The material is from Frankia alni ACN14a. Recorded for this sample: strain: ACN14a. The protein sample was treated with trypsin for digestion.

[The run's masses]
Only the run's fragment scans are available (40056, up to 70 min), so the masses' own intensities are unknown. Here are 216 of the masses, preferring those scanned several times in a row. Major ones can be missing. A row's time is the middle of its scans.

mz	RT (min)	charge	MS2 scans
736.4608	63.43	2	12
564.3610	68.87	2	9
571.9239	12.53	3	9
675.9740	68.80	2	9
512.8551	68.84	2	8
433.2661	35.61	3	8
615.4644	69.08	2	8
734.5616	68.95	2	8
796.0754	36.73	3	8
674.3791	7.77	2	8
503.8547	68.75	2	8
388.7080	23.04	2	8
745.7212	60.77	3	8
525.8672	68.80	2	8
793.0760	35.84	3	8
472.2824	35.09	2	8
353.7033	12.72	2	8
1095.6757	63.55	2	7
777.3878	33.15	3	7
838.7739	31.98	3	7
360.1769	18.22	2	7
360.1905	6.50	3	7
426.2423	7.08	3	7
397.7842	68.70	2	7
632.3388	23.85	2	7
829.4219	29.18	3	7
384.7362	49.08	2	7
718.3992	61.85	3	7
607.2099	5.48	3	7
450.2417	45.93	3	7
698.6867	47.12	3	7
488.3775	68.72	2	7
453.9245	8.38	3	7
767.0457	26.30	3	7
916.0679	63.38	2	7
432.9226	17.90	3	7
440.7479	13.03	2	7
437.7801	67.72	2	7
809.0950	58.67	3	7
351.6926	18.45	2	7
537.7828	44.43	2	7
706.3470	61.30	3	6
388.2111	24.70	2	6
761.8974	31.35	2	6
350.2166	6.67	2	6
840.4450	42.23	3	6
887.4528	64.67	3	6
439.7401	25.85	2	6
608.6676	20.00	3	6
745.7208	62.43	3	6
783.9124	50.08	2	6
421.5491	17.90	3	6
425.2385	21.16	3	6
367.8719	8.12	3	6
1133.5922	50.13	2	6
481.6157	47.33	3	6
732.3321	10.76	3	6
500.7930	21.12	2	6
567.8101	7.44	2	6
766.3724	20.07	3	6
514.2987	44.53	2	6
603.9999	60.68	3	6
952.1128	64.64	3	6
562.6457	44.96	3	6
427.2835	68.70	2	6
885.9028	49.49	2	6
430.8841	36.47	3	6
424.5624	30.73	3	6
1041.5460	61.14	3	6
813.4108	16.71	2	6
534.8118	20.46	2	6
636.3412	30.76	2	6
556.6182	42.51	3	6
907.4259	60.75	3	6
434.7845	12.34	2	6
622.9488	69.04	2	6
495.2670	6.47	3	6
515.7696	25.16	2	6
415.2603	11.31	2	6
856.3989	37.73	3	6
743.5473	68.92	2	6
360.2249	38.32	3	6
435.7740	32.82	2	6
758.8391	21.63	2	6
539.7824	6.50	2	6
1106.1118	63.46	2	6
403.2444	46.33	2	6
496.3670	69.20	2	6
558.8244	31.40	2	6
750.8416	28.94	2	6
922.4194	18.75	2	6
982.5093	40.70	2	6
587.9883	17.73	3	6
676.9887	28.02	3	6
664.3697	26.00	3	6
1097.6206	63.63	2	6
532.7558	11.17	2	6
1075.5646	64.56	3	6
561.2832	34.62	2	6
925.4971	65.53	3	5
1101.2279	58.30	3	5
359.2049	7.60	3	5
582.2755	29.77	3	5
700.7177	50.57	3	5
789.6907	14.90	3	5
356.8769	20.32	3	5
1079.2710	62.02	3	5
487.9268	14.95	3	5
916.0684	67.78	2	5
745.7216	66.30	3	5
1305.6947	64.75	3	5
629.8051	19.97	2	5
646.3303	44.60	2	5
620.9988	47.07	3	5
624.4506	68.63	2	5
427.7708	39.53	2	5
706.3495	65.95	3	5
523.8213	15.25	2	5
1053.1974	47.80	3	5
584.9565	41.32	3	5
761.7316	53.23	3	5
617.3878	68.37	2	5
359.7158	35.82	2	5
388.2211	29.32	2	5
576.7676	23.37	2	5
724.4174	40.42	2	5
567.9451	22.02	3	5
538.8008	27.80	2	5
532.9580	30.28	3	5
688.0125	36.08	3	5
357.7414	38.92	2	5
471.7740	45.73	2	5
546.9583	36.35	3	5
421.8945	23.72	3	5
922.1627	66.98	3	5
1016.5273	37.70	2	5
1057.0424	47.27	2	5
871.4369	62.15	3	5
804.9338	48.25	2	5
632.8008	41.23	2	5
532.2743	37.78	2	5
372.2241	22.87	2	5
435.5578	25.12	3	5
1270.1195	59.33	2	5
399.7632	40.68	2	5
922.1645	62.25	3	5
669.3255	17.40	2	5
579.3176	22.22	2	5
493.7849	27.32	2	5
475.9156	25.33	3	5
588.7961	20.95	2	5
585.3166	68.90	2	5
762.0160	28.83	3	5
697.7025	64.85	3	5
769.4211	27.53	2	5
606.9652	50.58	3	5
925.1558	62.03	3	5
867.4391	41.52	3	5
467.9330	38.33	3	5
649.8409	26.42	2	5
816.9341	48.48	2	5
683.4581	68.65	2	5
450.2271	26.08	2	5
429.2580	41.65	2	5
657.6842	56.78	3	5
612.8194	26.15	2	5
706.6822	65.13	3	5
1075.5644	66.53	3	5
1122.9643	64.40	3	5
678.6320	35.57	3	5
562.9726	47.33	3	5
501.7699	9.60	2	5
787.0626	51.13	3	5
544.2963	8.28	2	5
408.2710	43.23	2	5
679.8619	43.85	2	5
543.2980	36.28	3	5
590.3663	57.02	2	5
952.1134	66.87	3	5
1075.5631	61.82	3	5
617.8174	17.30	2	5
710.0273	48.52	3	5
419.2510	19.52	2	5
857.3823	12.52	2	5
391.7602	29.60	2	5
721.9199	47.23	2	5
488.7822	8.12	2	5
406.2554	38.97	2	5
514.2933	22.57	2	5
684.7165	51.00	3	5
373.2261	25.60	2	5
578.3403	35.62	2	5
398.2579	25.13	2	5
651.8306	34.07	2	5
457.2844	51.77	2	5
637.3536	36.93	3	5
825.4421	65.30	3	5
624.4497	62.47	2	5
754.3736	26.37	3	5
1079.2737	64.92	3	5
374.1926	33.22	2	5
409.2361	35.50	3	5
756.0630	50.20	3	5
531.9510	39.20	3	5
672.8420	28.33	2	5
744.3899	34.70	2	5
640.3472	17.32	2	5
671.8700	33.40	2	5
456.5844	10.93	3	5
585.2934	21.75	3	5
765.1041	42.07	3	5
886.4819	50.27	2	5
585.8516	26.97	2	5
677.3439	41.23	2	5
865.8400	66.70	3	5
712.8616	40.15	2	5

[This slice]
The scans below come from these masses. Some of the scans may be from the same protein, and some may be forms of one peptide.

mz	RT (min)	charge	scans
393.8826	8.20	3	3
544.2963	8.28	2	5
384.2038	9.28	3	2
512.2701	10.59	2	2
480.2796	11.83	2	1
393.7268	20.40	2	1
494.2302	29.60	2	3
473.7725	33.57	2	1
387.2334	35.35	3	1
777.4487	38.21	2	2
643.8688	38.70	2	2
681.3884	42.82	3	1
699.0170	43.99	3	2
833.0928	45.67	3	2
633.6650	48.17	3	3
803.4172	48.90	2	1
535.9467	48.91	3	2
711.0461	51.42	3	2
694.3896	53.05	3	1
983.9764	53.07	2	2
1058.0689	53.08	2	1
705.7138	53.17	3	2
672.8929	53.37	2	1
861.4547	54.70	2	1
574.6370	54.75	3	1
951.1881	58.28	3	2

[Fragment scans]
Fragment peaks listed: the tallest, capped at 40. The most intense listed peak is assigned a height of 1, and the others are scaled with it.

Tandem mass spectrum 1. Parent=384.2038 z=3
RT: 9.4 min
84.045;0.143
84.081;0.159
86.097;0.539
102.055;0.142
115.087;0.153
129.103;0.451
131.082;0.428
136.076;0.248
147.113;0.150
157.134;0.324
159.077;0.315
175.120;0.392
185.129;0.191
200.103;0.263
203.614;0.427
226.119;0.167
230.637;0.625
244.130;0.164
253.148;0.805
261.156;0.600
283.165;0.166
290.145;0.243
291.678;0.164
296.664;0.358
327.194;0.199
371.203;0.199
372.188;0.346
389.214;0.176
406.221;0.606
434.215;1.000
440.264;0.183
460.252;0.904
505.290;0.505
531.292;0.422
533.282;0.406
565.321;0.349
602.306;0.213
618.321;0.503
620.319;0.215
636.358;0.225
Peptide: GRGYVSAAQNK (confidence 0.99)
Protein: DNA-directed RNA polymerase subunit alpha (rpoA, Q0RRP3)
Fragment assignments:
147.113,y1
261.156,y2
131.082,y2++
389.214,y3
460.252,y4
531.292,y5
618.321,y6
434.215,b4
533.282,b5
620.319,b6
129.103,y1-H2O
244.130,y2-NH3
371.203,y3-H2O
372.188,y3-NH3
602.306,b6-H2O
406.221,a4
505.290,a5
159.077,int(SA)
200.103,int(AQ)
84.045,immonium Q-NH3
84.081,immonium K-NH3
136.076,immonium Y

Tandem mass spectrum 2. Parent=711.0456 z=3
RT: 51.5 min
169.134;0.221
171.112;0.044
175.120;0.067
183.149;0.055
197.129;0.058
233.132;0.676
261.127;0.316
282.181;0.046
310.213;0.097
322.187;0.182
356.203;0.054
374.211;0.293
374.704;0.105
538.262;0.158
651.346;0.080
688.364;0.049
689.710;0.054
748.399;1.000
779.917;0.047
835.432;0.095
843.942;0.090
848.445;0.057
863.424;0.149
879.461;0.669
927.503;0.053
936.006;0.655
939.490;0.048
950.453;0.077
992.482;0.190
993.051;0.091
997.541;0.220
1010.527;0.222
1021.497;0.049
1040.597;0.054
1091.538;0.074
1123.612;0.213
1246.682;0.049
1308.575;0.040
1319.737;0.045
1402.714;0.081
Peptide: M(+15.99)LIAQRPTLVEDPISEFR (confidence 0.99)
Protein: DNA-directed RNA polymerase subunit alpha (rpoA, Q0RRP3)
Fragment assignments:
175.120,y1
322.187,y2
538.262,y4
651.346,y5
748.399,y6
374.704,y6++
863.424,y7
1091.538,y9
1402.714,y12
779.917,y13++
843.942,y14++
879.461,y15++
936.006,y16++
261.127,b2
374.211,b3
927.503,b8
1040.597,b9
835.432,y14-NH3++
197.129,b2-CH4SO
310.213,b3-CH4SO
356.203,b3-H2O
1319.737,b12-CH4SO
233.132,a2
689.710,precursor-CH4SO+++

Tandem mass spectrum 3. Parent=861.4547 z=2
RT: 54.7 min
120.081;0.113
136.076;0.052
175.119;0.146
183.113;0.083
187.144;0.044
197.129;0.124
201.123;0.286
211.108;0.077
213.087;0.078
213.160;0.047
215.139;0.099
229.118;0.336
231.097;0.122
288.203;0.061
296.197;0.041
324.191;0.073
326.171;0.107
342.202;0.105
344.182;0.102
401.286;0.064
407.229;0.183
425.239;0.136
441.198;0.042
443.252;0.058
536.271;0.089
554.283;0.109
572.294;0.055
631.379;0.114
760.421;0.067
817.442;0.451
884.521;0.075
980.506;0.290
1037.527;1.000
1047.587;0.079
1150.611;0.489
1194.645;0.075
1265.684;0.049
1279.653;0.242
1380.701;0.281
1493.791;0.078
Peptide: EVLTELGYGETEILR (confidence 0.99)
Protein: Formyl-CoA transferase (FRAAL0382, Q0RTP0)
Fragment assignments:
175.119,y1
288.203,y2
401.286,y3
631.379,y5
760.421,y6
817.442,y7
980.506,y8
1037.527,y9
1150.611,y10
1279.653,y11
1380.701,y12
1493.791,y13
229.118,b2
342.202,b3
443.252,b4
572.294,b5
211.108,b2-H2O
324.191,b3-H2O
425.239,b4-H2O
554.283,b5-H2O
201.123,a2
187.144,int(LT-CO)
197.129,int(LT-H2O)
213.087,int(TE-H2O)
213.160,int(VL)
215.139,int(LT)
231.097,int(TE)
326.171,int(LTE-H2O)
344.182,int(LTE)
136.076,immonium Y

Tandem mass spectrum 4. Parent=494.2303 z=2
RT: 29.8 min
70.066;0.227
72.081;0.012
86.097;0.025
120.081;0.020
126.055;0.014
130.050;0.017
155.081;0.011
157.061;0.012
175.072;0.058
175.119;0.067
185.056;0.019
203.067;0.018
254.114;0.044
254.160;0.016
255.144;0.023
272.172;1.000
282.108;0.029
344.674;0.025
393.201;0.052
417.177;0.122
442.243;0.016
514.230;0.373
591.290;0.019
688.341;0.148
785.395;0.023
Peptide: DSPPGFDPR (confidence 0.99)
Protein: DNA-directed RNA polymerase subunit alpha (rpoA, Q0RRP3)
Fragment assignments:
175.119,y1
272.172,y2
591.290,y5
688.341,y6
344.674,y6++
785.395,y7
393.201,y7++
203.067,b2
254.160,y2-H2O
255.144,y2-NH3
185.056,b2-H2O
282.108,b3-H2O
175.072,a2
155.081,int(PG)
417.177,int(PGFD)
514.230,int(PPGFD)
70.066,immonium P
120.081,immonium F

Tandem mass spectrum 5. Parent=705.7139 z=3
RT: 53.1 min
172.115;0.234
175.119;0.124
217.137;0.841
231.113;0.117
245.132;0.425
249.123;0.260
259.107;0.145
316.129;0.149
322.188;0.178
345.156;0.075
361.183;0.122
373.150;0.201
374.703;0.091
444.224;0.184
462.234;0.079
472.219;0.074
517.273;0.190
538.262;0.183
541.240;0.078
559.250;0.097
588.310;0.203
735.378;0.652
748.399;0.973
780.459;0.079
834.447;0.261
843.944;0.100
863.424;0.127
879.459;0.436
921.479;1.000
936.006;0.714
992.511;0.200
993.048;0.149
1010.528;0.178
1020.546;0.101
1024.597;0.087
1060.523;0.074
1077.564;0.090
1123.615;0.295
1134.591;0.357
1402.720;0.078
Relative to scan 2, the neutral mass is about 16.00 Da lighter. Recurring here: scan 2's y4, y6, y6++, y7, y12, y14++, y15++ and y16++. Moved by the same mass: that scan's b2 to 245.132, b9 to 1024.597.
Peptide: MLIAQRPTLVEDPISEFR (confidence 0.99)
Protein: DNA-directed RNA polymerase subunit alpha (rpoA, Q0RRP3)
Fragment assignments:
175.119,y1
322.188,y2
538.262,y4
748.399,y6
374.703,y6++
863.424,y7
1402.720,y12
843.944,y14++
879.459,y15++
936.006,y16++
245.132,b2
1024.597,b9
217.137,a2

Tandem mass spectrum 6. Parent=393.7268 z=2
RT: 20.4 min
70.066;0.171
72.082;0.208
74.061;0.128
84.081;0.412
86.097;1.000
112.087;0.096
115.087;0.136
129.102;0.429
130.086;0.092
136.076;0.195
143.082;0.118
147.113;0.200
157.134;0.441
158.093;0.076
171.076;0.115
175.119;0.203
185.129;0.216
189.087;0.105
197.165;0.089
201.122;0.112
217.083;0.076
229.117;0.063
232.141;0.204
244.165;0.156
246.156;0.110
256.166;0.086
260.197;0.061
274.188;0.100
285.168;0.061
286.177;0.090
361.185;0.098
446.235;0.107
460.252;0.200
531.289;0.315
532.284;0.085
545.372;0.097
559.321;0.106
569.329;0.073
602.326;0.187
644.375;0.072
Peptide: LAAAGLDR (confidence 0.70)
Protein: Uncharacterized protein (FRAAL1466, Q0RQQ1), if the peptide is right
Fragment assignments:
175.119,y1
460.252,y4
531.289,y5
602.326,y6
185.129,b2
256.166,b3
158.093,y1-NH3
157.134,a2
86.097,immonium L/I
112.087,immonium R-NH3

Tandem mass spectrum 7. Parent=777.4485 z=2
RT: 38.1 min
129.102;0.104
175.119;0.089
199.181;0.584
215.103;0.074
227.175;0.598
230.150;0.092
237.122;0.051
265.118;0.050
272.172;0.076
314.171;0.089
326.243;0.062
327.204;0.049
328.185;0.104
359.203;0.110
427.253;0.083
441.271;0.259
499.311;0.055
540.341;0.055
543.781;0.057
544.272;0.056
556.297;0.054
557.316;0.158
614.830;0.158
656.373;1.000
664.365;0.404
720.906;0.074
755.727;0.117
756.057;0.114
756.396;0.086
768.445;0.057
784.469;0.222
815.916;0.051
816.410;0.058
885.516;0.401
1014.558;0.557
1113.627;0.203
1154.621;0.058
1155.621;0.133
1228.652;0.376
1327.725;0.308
Peptide: LIVDVETKPSISPR (confidence 0.99)
Protein: DNA-directed RNA polymerase subunit alpha (rpoA, Q0RRP3)
Fragment assignments:
175.119,y1
272.172,y2
359.203,y3
656.373,y6
784.469,y7
885.516,y8
1014.558,y9
1113.627,y10
557.316,y10++
1228.652,y11
614.830,y11++
1327.725,y12
664.365,y12++
720.906,y13++
227.175,b2
326.243,b3
441.271,b4
540.341,b5
199.181,a2
768.445,precursor-H2O++
215.103,int(VD)
230.150,int(TK)
314.171,int(VDV)
327.204,int(TKP)
328.185,int(IVD)
427.253,int(IVDV)

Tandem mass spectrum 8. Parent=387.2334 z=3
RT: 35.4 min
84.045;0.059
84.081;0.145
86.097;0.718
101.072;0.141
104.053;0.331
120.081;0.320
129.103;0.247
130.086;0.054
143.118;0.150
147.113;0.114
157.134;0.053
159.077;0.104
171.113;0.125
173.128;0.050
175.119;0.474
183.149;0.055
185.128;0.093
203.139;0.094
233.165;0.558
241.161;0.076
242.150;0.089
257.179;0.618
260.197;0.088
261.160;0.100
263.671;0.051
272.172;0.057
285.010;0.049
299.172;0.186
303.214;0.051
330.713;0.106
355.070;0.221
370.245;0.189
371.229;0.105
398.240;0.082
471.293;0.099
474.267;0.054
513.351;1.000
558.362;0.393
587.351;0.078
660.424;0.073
Peptide: TKLGAMGLQLK (confidence 0.90)
Protein: DNA-directed RNA polymerase subunit alpha (rpoA, Q0RRP3)
Fragment assignments:
147.113,y1
260.197,y2
558.362,y5
471.293,b5
129.103,y1-H2O
130.086,y1-NH3
370.245,y3-H2O
371.229,y3-NH3
242.150,int(LGA)
299.172,int(GLQ)
84.045,immonium Q-NH3
84.081,immonium K-NH3
86.097,immonium L/I
101.072,immonium Q
104.053,immonium M

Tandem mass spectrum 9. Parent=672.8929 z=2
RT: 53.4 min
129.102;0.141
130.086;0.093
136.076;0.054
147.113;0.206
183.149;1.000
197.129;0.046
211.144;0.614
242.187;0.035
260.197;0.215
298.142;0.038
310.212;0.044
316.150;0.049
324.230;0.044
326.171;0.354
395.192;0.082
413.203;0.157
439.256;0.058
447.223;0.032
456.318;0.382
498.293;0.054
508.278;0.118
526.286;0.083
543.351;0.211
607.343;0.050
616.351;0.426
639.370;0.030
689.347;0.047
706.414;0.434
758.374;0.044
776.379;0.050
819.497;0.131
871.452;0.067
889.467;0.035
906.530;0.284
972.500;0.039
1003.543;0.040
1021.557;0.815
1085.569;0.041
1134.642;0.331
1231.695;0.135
Peptide: IPIDSIYSPVLK (confidence 0.99)
Protein: DNA-directed RNA polymerase subunit alpha (rpoA, Q0RRP3)
Fragment assignments:
147.113,y1
260.197,y2
456.318,y4
543.351,y5
706.414,y6
819.497,y7
906.530,y8
1021.557,y9
1134.642,y10
1231.695,y11
616.351,y11++
211.144,b2
324.230,b3
439.256,b4
526.286,b5
639.370,b6
889.467,b8
129.102,y1-H2O
130.086,y1-NH3
242.187,y2-H2O
1003.543,y9-H2O
607.343,y11-H2O++
508.278,b5-H2O
871.452,b8-H2O
183.149,a2
498.293,a5
197.129,int(PV)
298.142,int(IDS-H2O)
310.212,int(PVL)
316.150,int(IDS)
326.171,int(PID)
413.203,int(PIDS)
447.223,int(YSPV)
689.347,int(PIDSIY)
136.076,immonium Y

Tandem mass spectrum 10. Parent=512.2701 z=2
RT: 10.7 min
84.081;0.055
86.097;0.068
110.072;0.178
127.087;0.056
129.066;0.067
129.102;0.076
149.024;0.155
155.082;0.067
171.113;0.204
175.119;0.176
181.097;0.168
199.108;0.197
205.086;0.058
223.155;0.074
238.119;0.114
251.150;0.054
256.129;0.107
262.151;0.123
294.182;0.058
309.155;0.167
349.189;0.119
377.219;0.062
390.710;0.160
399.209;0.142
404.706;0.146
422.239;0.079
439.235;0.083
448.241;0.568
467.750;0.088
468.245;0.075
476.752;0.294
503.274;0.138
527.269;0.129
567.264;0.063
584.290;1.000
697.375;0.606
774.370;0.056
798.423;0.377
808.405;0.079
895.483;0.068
Peptide: AGPTLGQHSR (confidence 0.99)
Protein: Formyl-CoA transferase (FRAAL0382, Q0RTP0)
Fragment assignments:
175.119,y1
262.151,y2
399.209,y3
527.269,y4
584.290,y5
697.375,y6
349.189,y6++
798.423,y7
895.483,y8
448.241,y8++
476.752,y9++
129.066,b2
567.264,y5-NH3
390.710,y7-H2O++
439.235,y8-H2O++
467.750,y9-H2O++
309.155,b4-H2O
422.239,b5-H2O
127.087,int(GP-CO)
155.082,int(GP)
171.113,int(LG)
181.097,int(PT-H2O)
199.108,int(PT)
238.119,int(GPT-H2O)
256.129,int(GPT)
86.097,immonium L/I
110.072,immonium H

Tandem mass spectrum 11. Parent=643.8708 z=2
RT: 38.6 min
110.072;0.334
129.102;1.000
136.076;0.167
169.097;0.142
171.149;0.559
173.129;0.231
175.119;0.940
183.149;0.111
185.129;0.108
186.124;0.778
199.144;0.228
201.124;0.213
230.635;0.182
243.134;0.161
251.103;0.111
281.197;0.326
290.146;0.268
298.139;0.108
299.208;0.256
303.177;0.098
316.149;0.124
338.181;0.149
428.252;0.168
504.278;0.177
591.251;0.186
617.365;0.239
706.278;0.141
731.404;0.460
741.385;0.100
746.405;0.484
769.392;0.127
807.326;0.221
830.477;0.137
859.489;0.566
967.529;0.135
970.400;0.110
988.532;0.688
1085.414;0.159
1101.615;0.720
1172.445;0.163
Peptide: GKLEIELTVER (confidence 0.99)
Protein: DNA-directed RNA polymerase subunit alpha (rpoA, Q0RRP3)
Fragment assignments:
175.119,y1
504.278,y4
617.365,y5
746.405,y6
859.489,y7
988.532,y8
1101.615,y9
186.124,b2
299.208,b3
428.252,b4
169.097,b2-NH3
281.197,b3-H2O
173.129,int(TV-CO)
201.124,int(TV)
243.134,int(LE)

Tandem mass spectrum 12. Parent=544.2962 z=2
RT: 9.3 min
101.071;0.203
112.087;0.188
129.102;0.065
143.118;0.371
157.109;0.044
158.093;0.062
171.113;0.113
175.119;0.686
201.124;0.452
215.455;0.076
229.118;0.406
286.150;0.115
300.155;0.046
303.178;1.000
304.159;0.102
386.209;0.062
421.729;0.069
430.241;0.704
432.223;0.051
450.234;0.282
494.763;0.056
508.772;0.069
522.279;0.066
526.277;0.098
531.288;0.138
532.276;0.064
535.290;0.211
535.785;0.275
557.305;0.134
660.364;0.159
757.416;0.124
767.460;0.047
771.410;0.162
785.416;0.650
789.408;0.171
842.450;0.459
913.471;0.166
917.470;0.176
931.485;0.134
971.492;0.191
Peptide: VEATRVEQR (confidence 0.99)
Protein: DNA-directed RNA polymerase subunit alpha (rpoA, Q0RRP3)
Fragment assignments:
175.119,y1
303.178,y2
432.223,y3
531.288,y4
430.241,y7++
494.763,y8++
229.118,b2
300.155,b3
557.305,b5
785.416,b7
913.471,b8
157.109,y1-H2O
158.093,y1-NH3
286.150,y2-NH3
771.410,y6-NH3
386.209,y6-NH3++
842.450,y7-NH3
421.729,y7-NH3++
971.492,y8-NH3
201.124,a2
757.416,a7
535.290,precursor-H2O++
535.785,precursor-NH3++
101.071,immonium Q
112.087,immonium R-NH3
Likely interfering peptide: AVQEKVEER (2+), giving b2 171.113, y2 304.159, y4 532.276, y5 660.364, y6 789.408, y7 917.470

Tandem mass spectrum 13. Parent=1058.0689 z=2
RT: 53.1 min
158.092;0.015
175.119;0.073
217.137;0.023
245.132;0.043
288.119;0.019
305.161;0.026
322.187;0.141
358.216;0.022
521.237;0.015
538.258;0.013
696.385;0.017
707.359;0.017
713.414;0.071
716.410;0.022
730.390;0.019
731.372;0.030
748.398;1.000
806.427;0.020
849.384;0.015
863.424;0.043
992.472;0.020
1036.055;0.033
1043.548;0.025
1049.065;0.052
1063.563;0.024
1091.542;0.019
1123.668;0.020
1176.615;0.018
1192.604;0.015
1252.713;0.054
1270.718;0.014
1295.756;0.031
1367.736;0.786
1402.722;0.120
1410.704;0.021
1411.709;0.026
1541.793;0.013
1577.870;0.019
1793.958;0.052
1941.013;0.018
Same neutral mass as scan 5, at another charge and at about the same time. Shared peaks include that scan's b2, y1, y2, y4, y6, y7 and y12.
Peptide: MLIAQRPTLVEDPISEFR (confidence 0.99)
Protein: DNA-directed RNA polymerase subunit alpha (rpoA, Q0RRP3)
Fragment assignments:
175.119,y1
322.187,y2
538.258,y4
748.398,y6
863.424,y7
992.472,y8
1091.542,y9
1402.722,y12
245.132,b2
358.216,b3
713.414,b6
1123.668,b10
1252.713,b11
1367.736,b12
1577.870,b14
1793.958,b16
1941.013,b17
158.092,y1-NH3
305.161,y2-NH3
521.237,y4-NH3
730.390,y6-H2O
731.372,y6-NH3
1541.793,y13-NH3
696.385,b6-NH3
217.137,a2
1049.065,precursor-H2O++
Likely interfering peptide: TADAGNYRPGQELTGEVFAEGTVVDVTGTSK (3+), giving b3 288.119, y7 707.359, y8 806.427, b8 849.384, y11 1063.563, y12 1192.604, y14 1410.704

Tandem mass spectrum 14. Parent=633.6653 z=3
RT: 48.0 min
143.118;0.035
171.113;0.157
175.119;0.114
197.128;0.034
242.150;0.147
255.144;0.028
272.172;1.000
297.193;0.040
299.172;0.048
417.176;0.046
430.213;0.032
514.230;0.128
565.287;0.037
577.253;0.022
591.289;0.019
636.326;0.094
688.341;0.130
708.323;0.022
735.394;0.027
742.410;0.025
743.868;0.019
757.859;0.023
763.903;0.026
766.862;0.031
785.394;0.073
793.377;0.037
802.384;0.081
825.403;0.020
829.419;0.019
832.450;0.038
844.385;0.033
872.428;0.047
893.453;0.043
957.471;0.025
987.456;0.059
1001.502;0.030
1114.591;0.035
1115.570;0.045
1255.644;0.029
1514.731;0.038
Relative to scan 4, this peptide measures about 911.53 Da heavier. The peaks in common include scan 4's y1, y2, y5, y6 and y7. Moved by the same mass: scan 4's b2 to 1114.591 (b11 here).
Peptide: LGAMGLQLKDSPPGFDPR (confidence 0.99)
Protein: DNA-directed RNA polymerase subunit alpha (rpoA, Q0RRP3)
Fragment assignments:
175.119,y1
272.172,y2
591.289,y5
688.341,y6
785.394,y7
872.428,y8
987.456,y9
735.394,y13++
763.903,y14++
829.419,y15++
893.453,y17++
171.113,b2
242.150,b3
430.213,b5
1114.591,b11
255.144,y2-NH3
143.118,a2
299.172,int(GLQ)
417.176,int(PGFD)
514.230,int(PPGFD)

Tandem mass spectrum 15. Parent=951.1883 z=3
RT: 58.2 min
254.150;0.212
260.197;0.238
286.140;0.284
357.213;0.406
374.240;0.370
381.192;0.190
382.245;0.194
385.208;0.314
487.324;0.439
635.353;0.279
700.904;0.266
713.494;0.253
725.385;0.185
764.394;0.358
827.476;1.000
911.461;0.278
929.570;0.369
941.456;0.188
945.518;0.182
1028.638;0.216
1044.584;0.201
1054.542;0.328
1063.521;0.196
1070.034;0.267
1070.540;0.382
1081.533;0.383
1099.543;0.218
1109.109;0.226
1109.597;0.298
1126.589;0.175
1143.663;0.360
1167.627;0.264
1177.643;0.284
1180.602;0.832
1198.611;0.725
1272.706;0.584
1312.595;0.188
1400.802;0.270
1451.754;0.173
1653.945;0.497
Peptide: IDGVLHEFSTVPGVKEDVTDLILNLK (confidence 0.99)
Protein: DNA-directed RNA polymerase subunit alpha (rpoA, Q0RRP3)
Fragment assignments:
260.197,y2
374.240,y3
487.324,y4
713.494,y6
929.570,y8
1028.638,y9
1143.663,y10
1272.706,y11
1400.802,y12
700.904,y12++
1653.945,y15
827.476,y15++
1044.584,y19++
1109.109,y20++
1177.643,y21++
286.140,b3
385.208,b4
635.353,b6
764.394,b7
911.461,b8
1099.543,b10
1198.611,b11
1451.754,b14
1070.034,b20++
357.213,y3-NH3
1081.533,b10-H2O
1180.602,b11-H2O
945.518,precursor-NH3+++
254.150,int(VPG)
382.245,int(PGVK)
1070.540,b20++ iso1

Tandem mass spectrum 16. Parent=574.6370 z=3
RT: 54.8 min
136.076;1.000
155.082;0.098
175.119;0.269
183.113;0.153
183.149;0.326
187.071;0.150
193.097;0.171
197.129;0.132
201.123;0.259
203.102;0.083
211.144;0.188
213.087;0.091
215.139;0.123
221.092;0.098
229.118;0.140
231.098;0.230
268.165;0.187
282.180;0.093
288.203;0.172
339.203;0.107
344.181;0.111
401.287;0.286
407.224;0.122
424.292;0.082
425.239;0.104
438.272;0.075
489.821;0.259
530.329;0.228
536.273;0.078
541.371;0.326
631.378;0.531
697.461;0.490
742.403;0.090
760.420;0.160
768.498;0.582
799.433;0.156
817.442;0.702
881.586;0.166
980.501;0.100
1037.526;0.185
The same neutral mass as scan 3, in a different charge state and at about the same time. Recurring here: that scan's y1, y2, y3, y5, y6, y7, y8 and y9.
Peptide: EVLTELGYGETEILR (confidence 0.99)
Protein: Formyl-CoA transferase (FRAAL0382, Q0RTP0)
Fragment assignments:
175.119,y1
288.203,y2
401.287,y3
530.329,y4
631.378,y5
760.420,y6
817.442,y7
980.501,y8
1037.526,y9
229.118,b2
742.403,b7
799.433,y7-H2O
425.239,b4-H2O
201.123,a2
187.071,int(GE)
193.097,int(GY-CO)
197.129,int(LT-H2O)
203.102,int(TE-CO)
213.087,int(TE-H2O)
215.139,int(LT)
221.092,int(GY)
231.098,int(TE)
344.181,int(LTE)
136.076,immonium Y
Likely interfering peptide: LGPLAGVPLALK (2+), giving b3 268.165, y5 541.371, y7 697.461, y8 768.498, y9 881.586

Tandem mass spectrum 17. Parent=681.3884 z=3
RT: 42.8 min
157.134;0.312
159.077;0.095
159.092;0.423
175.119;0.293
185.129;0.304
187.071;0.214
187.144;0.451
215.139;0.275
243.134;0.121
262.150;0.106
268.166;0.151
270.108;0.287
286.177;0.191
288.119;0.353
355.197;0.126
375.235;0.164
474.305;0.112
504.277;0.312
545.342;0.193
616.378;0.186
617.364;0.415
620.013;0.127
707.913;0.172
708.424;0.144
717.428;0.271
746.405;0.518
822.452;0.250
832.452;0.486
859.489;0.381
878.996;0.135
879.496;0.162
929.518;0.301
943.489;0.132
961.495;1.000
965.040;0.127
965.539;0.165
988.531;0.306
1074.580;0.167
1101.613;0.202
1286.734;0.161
Against scan 11, the neutral mass is about 755.42 Da heavier. The peaks in common include that scan's y1, y4, y5, y6, y7, y8 and y9.
Peptide: LATLNDKGKLEIELTVER (confidence 0.99)
Protein: DNA-directed RNA polymerase subunit alpha (rpoA, Q0RRP3)
Fragment assignments:
175.119,y1
504.277,y4
617.364,y5
746.405,y6
859.489,y7
988.531,y8
1101.613,y9
1286.734,y11
707.913,y12++
822.452,y14++
878.996,y15++
929.518,y16++
620.013,y16+++
965.040,y17++
185.129,b2
286.177,b3
268.166,b3-H2O
157.134,a2
187.144,int(TL-CO)
215.139,int(TL)
243.134,int(LE)
879.496,y15++ iso1
965.539,y17++ iso1
Likely interfering peptide: GETIEDTAAVLSR (2+), giving b2 187.071, y2 262.150, b3 288.119, y3 375.235, y4 474.305, y5 545.342, y6 616.378, y7 717.428, y8 832.452, y9 961.495, y10 1074.580

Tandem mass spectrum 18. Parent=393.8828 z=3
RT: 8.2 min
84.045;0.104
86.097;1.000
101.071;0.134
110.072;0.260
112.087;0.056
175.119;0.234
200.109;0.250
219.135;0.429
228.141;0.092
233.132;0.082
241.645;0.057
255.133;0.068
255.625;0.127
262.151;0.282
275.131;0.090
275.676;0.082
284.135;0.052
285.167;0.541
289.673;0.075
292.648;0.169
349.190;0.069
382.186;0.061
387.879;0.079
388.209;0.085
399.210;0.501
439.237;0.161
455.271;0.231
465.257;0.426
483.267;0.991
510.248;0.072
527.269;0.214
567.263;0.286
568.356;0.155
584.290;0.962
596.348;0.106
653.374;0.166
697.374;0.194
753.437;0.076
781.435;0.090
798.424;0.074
Against scan 10, the neutral mass is about 156.10 Da heavier. Shared peaks include scan 10's y1, y2, y3, y4, y5, y6, y6++ and y7. Shifted by that mass: scan 10's b2 to 285.167 (b3 here).
Peptide: RAGPTLGQHSR (confidence 0.99)
Protein: Formyl-CoA transferase (FRAAL0382, Q0RTP0)
Fragment assignments:
175.119,y1
262.151,y2
399.210,y3
200.109,y3++
527.269,y4
584.290,y5
292.648,y5++
697.374,y6
349.190,y6++
798.424,y7
285.167,b3
483.267,b5
596.348,b6
653.374,b7
781.435,b8
382.186,y3-NH3
255.133,y4-H2O++
255.625,y4-NH3++
567.263,y5-NH3
284.135,y5-NH3++
439.237,y8-H2O++
465.257,b5-H2O
233.132,b5-H2O++
289.673,b6-H2O++
455.271,a5
568.356,a6
753.437,a8
387.879,precursor-H2O+++
388.209,precursor-NH3+++
84.045,immonium Q-NH3
86.097,immonium L/I
101.071,immonium Q
110.072,immonium H
112.087,immonium R-NH3

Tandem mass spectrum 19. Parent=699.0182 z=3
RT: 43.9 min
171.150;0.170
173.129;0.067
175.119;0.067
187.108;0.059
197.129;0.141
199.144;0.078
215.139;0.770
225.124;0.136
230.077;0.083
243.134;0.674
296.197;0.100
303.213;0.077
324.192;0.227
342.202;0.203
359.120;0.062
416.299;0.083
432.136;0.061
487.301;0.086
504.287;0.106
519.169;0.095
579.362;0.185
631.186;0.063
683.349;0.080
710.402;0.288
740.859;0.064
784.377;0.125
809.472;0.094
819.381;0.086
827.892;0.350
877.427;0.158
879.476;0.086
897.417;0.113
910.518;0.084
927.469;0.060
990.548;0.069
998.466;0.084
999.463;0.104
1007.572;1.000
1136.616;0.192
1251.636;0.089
Peptide: ELVVSSDNDEPTVMYLRK (confidence 0.99)
Protein: DNA-directed RNA polymerase subunit alpha (rpoA, Q0RRP3)
Fragment assignments:
303.213,y2
416.299,y3
579.362,y4
710.402,y5
809.472,y6
910.518,y7
1007.572,y8
504.287,y8++
1136.616,y9
1251.636,y10
683.349,y11++
740.859,y12++
784.377,y13++
827.892,y14++
877.427,y15++
243.134,b2
342.202,b3
990.548,y8-NH3
819.381,y14-NH3++
225.124,b2-H2O
324.192,b3-H2O
215.139,a2
171.150,int(VV-CO)
187.108,int(VS)
199.144,int(VV)
230.077,int(DN)
359.120,int(NDE)
432.136,int(SDND)

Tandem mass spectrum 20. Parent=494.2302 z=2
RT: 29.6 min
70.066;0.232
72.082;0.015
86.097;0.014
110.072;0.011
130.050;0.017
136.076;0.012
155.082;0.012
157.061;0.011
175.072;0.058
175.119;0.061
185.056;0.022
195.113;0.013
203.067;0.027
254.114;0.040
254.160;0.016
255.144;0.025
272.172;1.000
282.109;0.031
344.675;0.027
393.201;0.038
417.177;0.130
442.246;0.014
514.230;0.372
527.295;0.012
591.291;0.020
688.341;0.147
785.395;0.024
Same precursor as scan 4 and at about the same time. Recurring here: that scan's b2, y1, y2, y5, y6, y6++, y7 and y7++.
Peptide: DSPPGFDPR (confidence 0.99)
Protein: DNA-directed RNA polymerase subunit alpha (rpoA, Q0RRP3)
Fragment assignments:
175.119,y1
272.172,y2
591.291,y5
688.341,y6
344.675,y6++
785.395,y7
393.201,y7++
203.067,b2
254.160,y2-H2O
255.144,y2-NH3
185.056,b2-H2O
282.109,b3-H2O
175.072,a2
155.082,int(PG)
195.113,int(PP)
417.177,int(PGFD)
514.230,int(PPGFD)
70.066,immonium P

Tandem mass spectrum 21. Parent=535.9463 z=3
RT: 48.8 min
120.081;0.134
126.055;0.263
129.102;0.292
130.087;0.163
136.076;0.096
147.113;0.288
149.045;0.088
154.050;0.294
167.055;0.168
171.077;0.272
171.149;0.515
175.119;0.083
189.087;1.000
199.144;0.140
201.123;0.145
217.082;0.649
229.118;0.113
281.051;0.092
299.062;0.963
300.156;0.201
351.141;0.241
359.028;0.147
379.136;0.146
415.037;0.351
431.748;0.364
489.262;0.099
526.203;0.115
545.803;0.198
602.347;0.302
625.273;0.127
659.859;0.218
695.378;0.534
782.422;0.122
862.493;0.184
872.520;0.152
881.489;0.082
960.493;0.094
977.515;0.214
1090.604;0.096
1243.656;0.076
Peptide: SEADLLDIRNFGQK (confidence 0.99)
Protein: DNA-directed RNA polymerase subunit alpha (rpoA, Q0RRP3)
Fragment assignments:
147.113,y1
862.493,y7
431.748,y7++
977.515,y8
489.262,y8++
1090.604,y9
545.803,y9++
602.347,y10++
659.859,y11++
695.378,y12++
217.082,b2
129.102,y1-H2O
130.087,y1-NH3
960.493,y8-NH3
189.087,a2
201.123,int(DL-CO)
229.118,int(DL)
300.156,int(ADL)
120.081,immonium F

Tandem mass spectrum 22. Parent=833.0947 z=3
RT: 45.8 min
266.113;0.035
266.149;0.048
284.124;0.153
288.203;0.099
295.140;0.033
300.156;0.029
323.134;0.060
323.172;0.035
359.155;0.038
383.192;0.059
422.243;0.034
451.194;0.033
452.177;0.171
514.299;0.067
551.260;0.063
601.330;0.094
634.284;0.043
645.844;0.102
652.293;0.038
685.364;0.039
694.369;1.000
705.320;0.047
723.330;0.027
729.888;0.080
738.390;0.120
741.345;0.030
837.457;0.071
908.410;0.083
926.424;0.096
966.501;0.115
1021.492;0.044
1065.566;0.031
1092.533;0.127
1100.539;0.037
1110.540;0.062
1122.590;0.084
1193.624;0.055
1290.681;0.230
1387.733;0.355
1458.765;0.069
Peptide: QGPGEVTAADIAPPAGVEVHSPELR (confidence 0.99)
Protein: DNA-directed RNA polymerase subunit alpha (rpoA, Q0RRP3)
Fragment assignments:
288.203,y2
514.299,y4
601.330,y5
738.390,y6
837.457,y7
966.501,y8
1065.566,y9
1122.590,y10
1193.624,y11
1290.681,y12
645.844,y12++
1387.733,y13
694.369,y13++
1458.765,y14
729.888,y14++
926.424,b10
1110.540,b12
685.364,y13-H2O++
266.113,b3-NH3
323.134,b4-NH3
451.194,b5-H2O
452.177,b5-NH3
652.293,b7-NH3
723.330,b8-NH3
908.410,b10-H2O
1021.492,b11-H2O
1092.533,b12-H2O
266.149,int(APP)
284.124,int(PGE)
300.156,int(ADI)
323.172,int(PPAG)
359.155,int(TAAD)
383.192,int(PGEV)

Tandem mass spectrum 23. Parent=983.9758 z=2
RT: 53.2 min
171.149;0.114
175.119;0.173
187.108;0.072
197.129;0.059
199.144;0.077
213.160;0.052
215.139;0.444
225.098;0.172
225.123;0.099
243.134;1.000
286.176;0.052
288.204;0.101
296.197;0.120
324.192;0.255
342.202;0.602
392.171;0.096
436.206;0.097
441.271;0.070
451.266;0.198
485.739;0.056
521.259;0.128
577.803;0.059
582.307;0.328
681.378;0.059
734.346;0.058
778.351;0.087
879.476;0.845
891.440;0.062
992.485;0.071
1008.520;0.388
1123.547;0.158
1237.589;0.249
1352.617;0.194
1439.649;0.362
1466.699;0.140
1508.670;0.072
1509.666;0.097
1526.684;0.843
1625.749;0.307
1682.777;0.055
Against scan 19, the neutral mass is about 128.10 Da lighter. The peaks in common include that scan's b2 and b3. Moved by the same mass: scan 19's y2 to 175.119 (y1 here), y3 to 288.204 (y2 here), y4 to 451.266 (y3 here), y5 to 582.307 (y4 here), y6 to 681.378 (y5 here).
Peptide: ELVVSSDNDEPTVMYLR (confidence 0.99)
Protein: DNA-directed RNA polymerase subunit alpha (rpoA, Q0RRP3)
Fragment assignments:
175.119,y1
288.204,y2
451.266,y3
582.307,y4
681.378,y5
879.476,y7
1008.520,y8
1123.547,y9
1237.589,y10
1352.617,y11
1439.649,y12
1526.684,y13
1625.749,y14
243.134,b2
342.202,b3
441.271,b4
1508.670,y13-H2O
1509.666,y13-NH3
225.123,b2-H2O
324.192,b3-H2O
215.139,a2
171.149,int(VV-CO)
187.108,int(VS)
199.144,int(VV)
213.160,int(LV)
286.176,int(VVS)
Likely interfering peptide: HSPESPVHVALIDTPETFTITVADC(+57.02)GR (3+), giving b2 225.098, y3 392.171, b7 734.346, y7 778.351, y8 891.440, y9 992.485, y13 1466.699, y15 1682.777

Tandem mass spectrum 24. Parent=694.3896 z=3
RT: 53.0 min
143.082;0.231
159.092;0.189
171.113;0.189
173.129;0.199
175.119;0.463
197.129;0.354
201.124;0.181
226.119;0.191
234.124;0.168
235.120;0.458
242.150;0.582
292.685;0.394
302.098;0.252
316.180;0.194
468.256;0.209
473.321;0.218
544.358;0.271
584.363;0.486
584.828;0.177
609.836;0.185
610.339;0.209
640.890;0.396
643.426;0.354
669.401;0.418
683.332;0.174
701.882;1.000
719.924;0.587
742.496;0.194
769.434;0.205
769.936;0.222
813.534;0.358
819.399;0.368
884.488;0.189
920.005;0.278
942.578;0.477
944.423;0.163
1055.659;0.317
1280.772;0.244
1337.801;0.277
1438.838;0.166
Peptide: no peptide assigned

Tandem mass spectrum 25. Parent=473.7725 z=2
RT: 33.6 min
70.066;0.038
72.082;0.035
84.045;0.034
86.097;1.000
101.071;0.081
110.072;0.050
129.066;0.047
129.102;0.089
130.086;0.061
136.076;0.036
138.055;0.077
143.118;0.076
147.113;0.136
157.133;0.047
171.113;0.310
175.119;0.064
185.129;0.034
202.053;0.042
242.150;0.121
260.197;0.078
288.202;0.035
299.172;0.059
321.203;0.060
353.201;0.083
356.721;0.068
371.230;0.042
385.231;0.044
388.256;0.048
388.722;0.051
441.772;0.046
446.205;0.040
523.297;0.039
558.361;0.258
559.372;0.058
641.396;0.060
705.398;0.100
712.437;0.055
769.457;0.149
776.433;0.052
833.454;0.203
Compared with scan 8, this peptide measures about 213.15 Da lighter. Recurring here: that scan's y1, y2 and y5.
Peptide: LGAM(+15.99)GLQLK (confidence 0.99)
Protein: DNA-directed RNA polymerase subunit alpha (rpoA, Q0RRP3)
Fragment assignments:
147.113,y1
260.197,y2
388.256,y3
558.361,y5
705.398,y6
353.201,y6++
776.433,y7
388.722,y7++
833.454,y8
171.113,b2
242.150,b3
446.205,b5
129.102,y1-H2O
130.086,y1-NH3
371.230,y3-NH3
641.396,y6-CH4SO
321.203,y6-CH4SO++
712.437,y7-CH4SO
356.721,y7-CH4SO++
769.457,y8-CH4SO
143.118,a2
441.772,precursor-CH4SO++
129.066,int(GA)
299.172,int(GLQ)
84.045,immonium Q-NH3
86.097,immonium L/I
101.071,immonium Q

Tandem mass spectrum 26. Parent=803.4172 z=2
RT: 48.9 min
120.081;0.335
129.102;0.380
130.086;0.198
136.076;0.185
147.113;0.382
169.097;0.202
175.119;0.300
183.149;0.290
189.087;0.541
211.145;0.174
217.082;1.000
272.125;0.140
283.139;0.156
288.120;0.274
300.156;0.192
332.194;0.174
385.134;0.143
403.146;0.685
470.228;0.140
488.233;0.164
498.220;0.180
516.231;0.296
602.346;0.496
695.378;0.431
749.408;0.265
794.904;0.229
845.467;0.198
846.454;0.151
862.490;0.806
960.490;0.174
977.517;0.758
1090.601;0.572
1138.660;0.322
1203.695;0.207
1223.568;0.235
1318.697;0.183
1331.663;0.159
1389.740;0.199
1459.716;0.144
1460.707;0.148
Same neutral mass as scan 21, at another charge and at about the same time. The peaks in common include that scan's b2, y1, y7, y8, y9, y10++ and y12++.
Peptide: SEADLLDIRNFGQK (confidence 0.99)
Protein: DNA-directed RNA polymerase subunit alpha (rpoA, Q0RRP3)
Fragment assignments:
147.113,y1
332.194,y3
749.408,y6
862.490,y7
977.517,y8
1090.601,y9
1203.695,y10
602.346,y10++
1318.697,y11
1389.740,y12
695.378,y12++
217.082,b2
288.120,b3
403.146,b4
516.231,b5
1331.663,b12
1459.716,b13
129.102,y1-H2O
130.086,y1-NH3
845.467,y7-NH3
960.490,y8-NH3
385.134,b4-H2O
498.220,b5-H2O
189.087,a2
488.233,a5
794.904,precursor-NH3++
300.156,int(ADL)
120.081,immonium F
1460.707,b13 iso1

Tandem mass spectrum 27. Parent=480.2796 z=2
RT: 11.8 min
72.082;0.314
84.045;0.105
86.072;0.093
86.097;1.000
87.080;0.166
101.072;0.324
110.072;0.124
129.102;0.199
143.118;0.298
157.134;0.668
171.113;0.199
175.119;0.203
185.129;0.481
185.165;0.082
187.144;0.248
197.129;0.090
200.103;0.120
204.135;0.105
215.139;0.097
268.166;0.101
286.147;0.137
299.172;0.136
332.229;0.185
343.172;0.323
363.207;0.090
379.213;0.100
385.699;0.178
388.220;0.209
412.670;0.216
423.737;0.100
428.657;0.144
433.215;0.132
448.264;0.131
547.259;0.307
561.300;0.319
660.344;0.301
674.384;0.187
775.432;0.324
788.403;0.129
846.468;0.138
Relative to scan 17, this peptide measures about 1082.60 Da lighter. The peaks in common include that scan's b2. Moved by the same mass, divided by the ion's charge: scan 17's y11 to 204.135 (y2 here), y16++ to 388.220 (y7++ here), y17++ to 423.737 (y8++ here).
Peptide: LATLNDKGK (confidence 0.99)
Protein: DNA-directed RNA polymerase subunit alpha (rpoA, Q0RRP3)
Fragment assignments:
204.135,y2
332.229,y3
561.300,y5
674.384,y6
775.432,y7
388.220,y7++
846.468,y8
423.737,y8++
185.129,b2
129.102,y1-H2O
379.213,y7-H2O++
268.166,b3-H2O
157.134,a2
187.144,int(TL-CO)
197.129,int(TL-H2O)
215.139,int(TL)
86.097,immonium L/I
Likely interfering peptide: VAQLNSGNR (2+), giving b2 171.113, y1 175.119, b3 299.172, y4 433.215, y5 547.259, y6 660.344, y7 788.403

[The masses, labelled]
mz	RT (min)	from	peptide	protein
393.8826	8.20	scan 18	RAGPTLGQHSR	Formyl-CoA transferase (Q0RTP0)
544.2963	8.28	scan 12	VEATRVEQR	rpoA
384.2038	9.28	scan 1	GRGYVSAAQNK	rpoA
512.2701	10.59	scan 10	AGPTLGQHSR	Formyl-CoA transferase (Q0RTP0)
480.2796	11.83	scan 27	LATLNDKGK	rpoA
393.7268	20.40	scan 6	LAAAGLDR (uncertain)	Uncharacterized protein (Q0RQQ1), if the peptide is right
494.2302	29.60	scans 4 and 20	DSPPGFDPR	rpoA
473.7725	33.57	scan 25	LGAM(+15.99)GLQLK	rpoA
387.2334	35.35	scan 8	TKLGAMGLQLK	rpoA
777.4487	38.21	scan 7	LIVDVETKPSISPR	rpoA
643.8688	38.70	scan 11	GKLEIELTVER	rpoA
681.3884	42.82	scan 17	LATLNDKGKLEIELTVER	rpoA
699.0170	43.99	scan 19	ELVVSSDNDEPTVMYLRK	rpoA
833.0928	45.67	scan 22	QGPGEVTAADIAPPAGVEVHSPELR	rpoA
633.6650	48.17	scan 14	LGAMGLQLKDSPPGFDPR	rpoA
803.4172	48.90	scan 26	SEADLLDIRNFGQK	rpoA
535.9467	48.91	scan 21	SEADLLDIRNFGQK	rpoA
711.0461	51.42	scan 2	M(+15.99)LIAQRPTLVEDPISEFR	rpoA
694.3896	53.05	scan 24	unknown	-
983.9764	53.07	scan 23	ELVVSSDNDEPTVMYLR	rpoA
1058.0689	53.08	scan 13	MLIAQRPTLVEDPISEFR	rpoA
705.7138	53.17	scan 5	MLIAQRPTLVEDPISEFR	rpoA
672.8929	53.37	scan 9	IPIDSIYSPVLK	rpoA
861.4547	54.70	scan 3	EVLTELGYGETEILR	Formyl-CoA transferase (Q0RTP0)
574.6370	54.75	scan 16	EVLTELGYGETEILR	Formyl-CoA transferase (Q0RTP0)
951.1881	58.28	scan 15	IDGVLHEFSTVPGVKEDVTDLILNLK	rpoA

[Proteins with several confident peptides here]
- Scans 1, 2, 4, 5, 7, 8, 9, 11, 12, 13, 14, 15, 17, 19, 20, 21, 22, 23, 25, 26 and 27: 17 peptides of DNA-directed RNA polymerase subunit alpha (rpoA, Q0RRP3). These scans cover residues 1-18, 56-153, 162-173, 178-186, 192-205, 279-292 and 299-318 of its 349 residues.
- Scans 3, 10, 16 and 18: 3 peptides of Formyl-CoA transferase (FRAAL0382, Q0RTP0). These scans cover residues 380-405 of its 415 residues.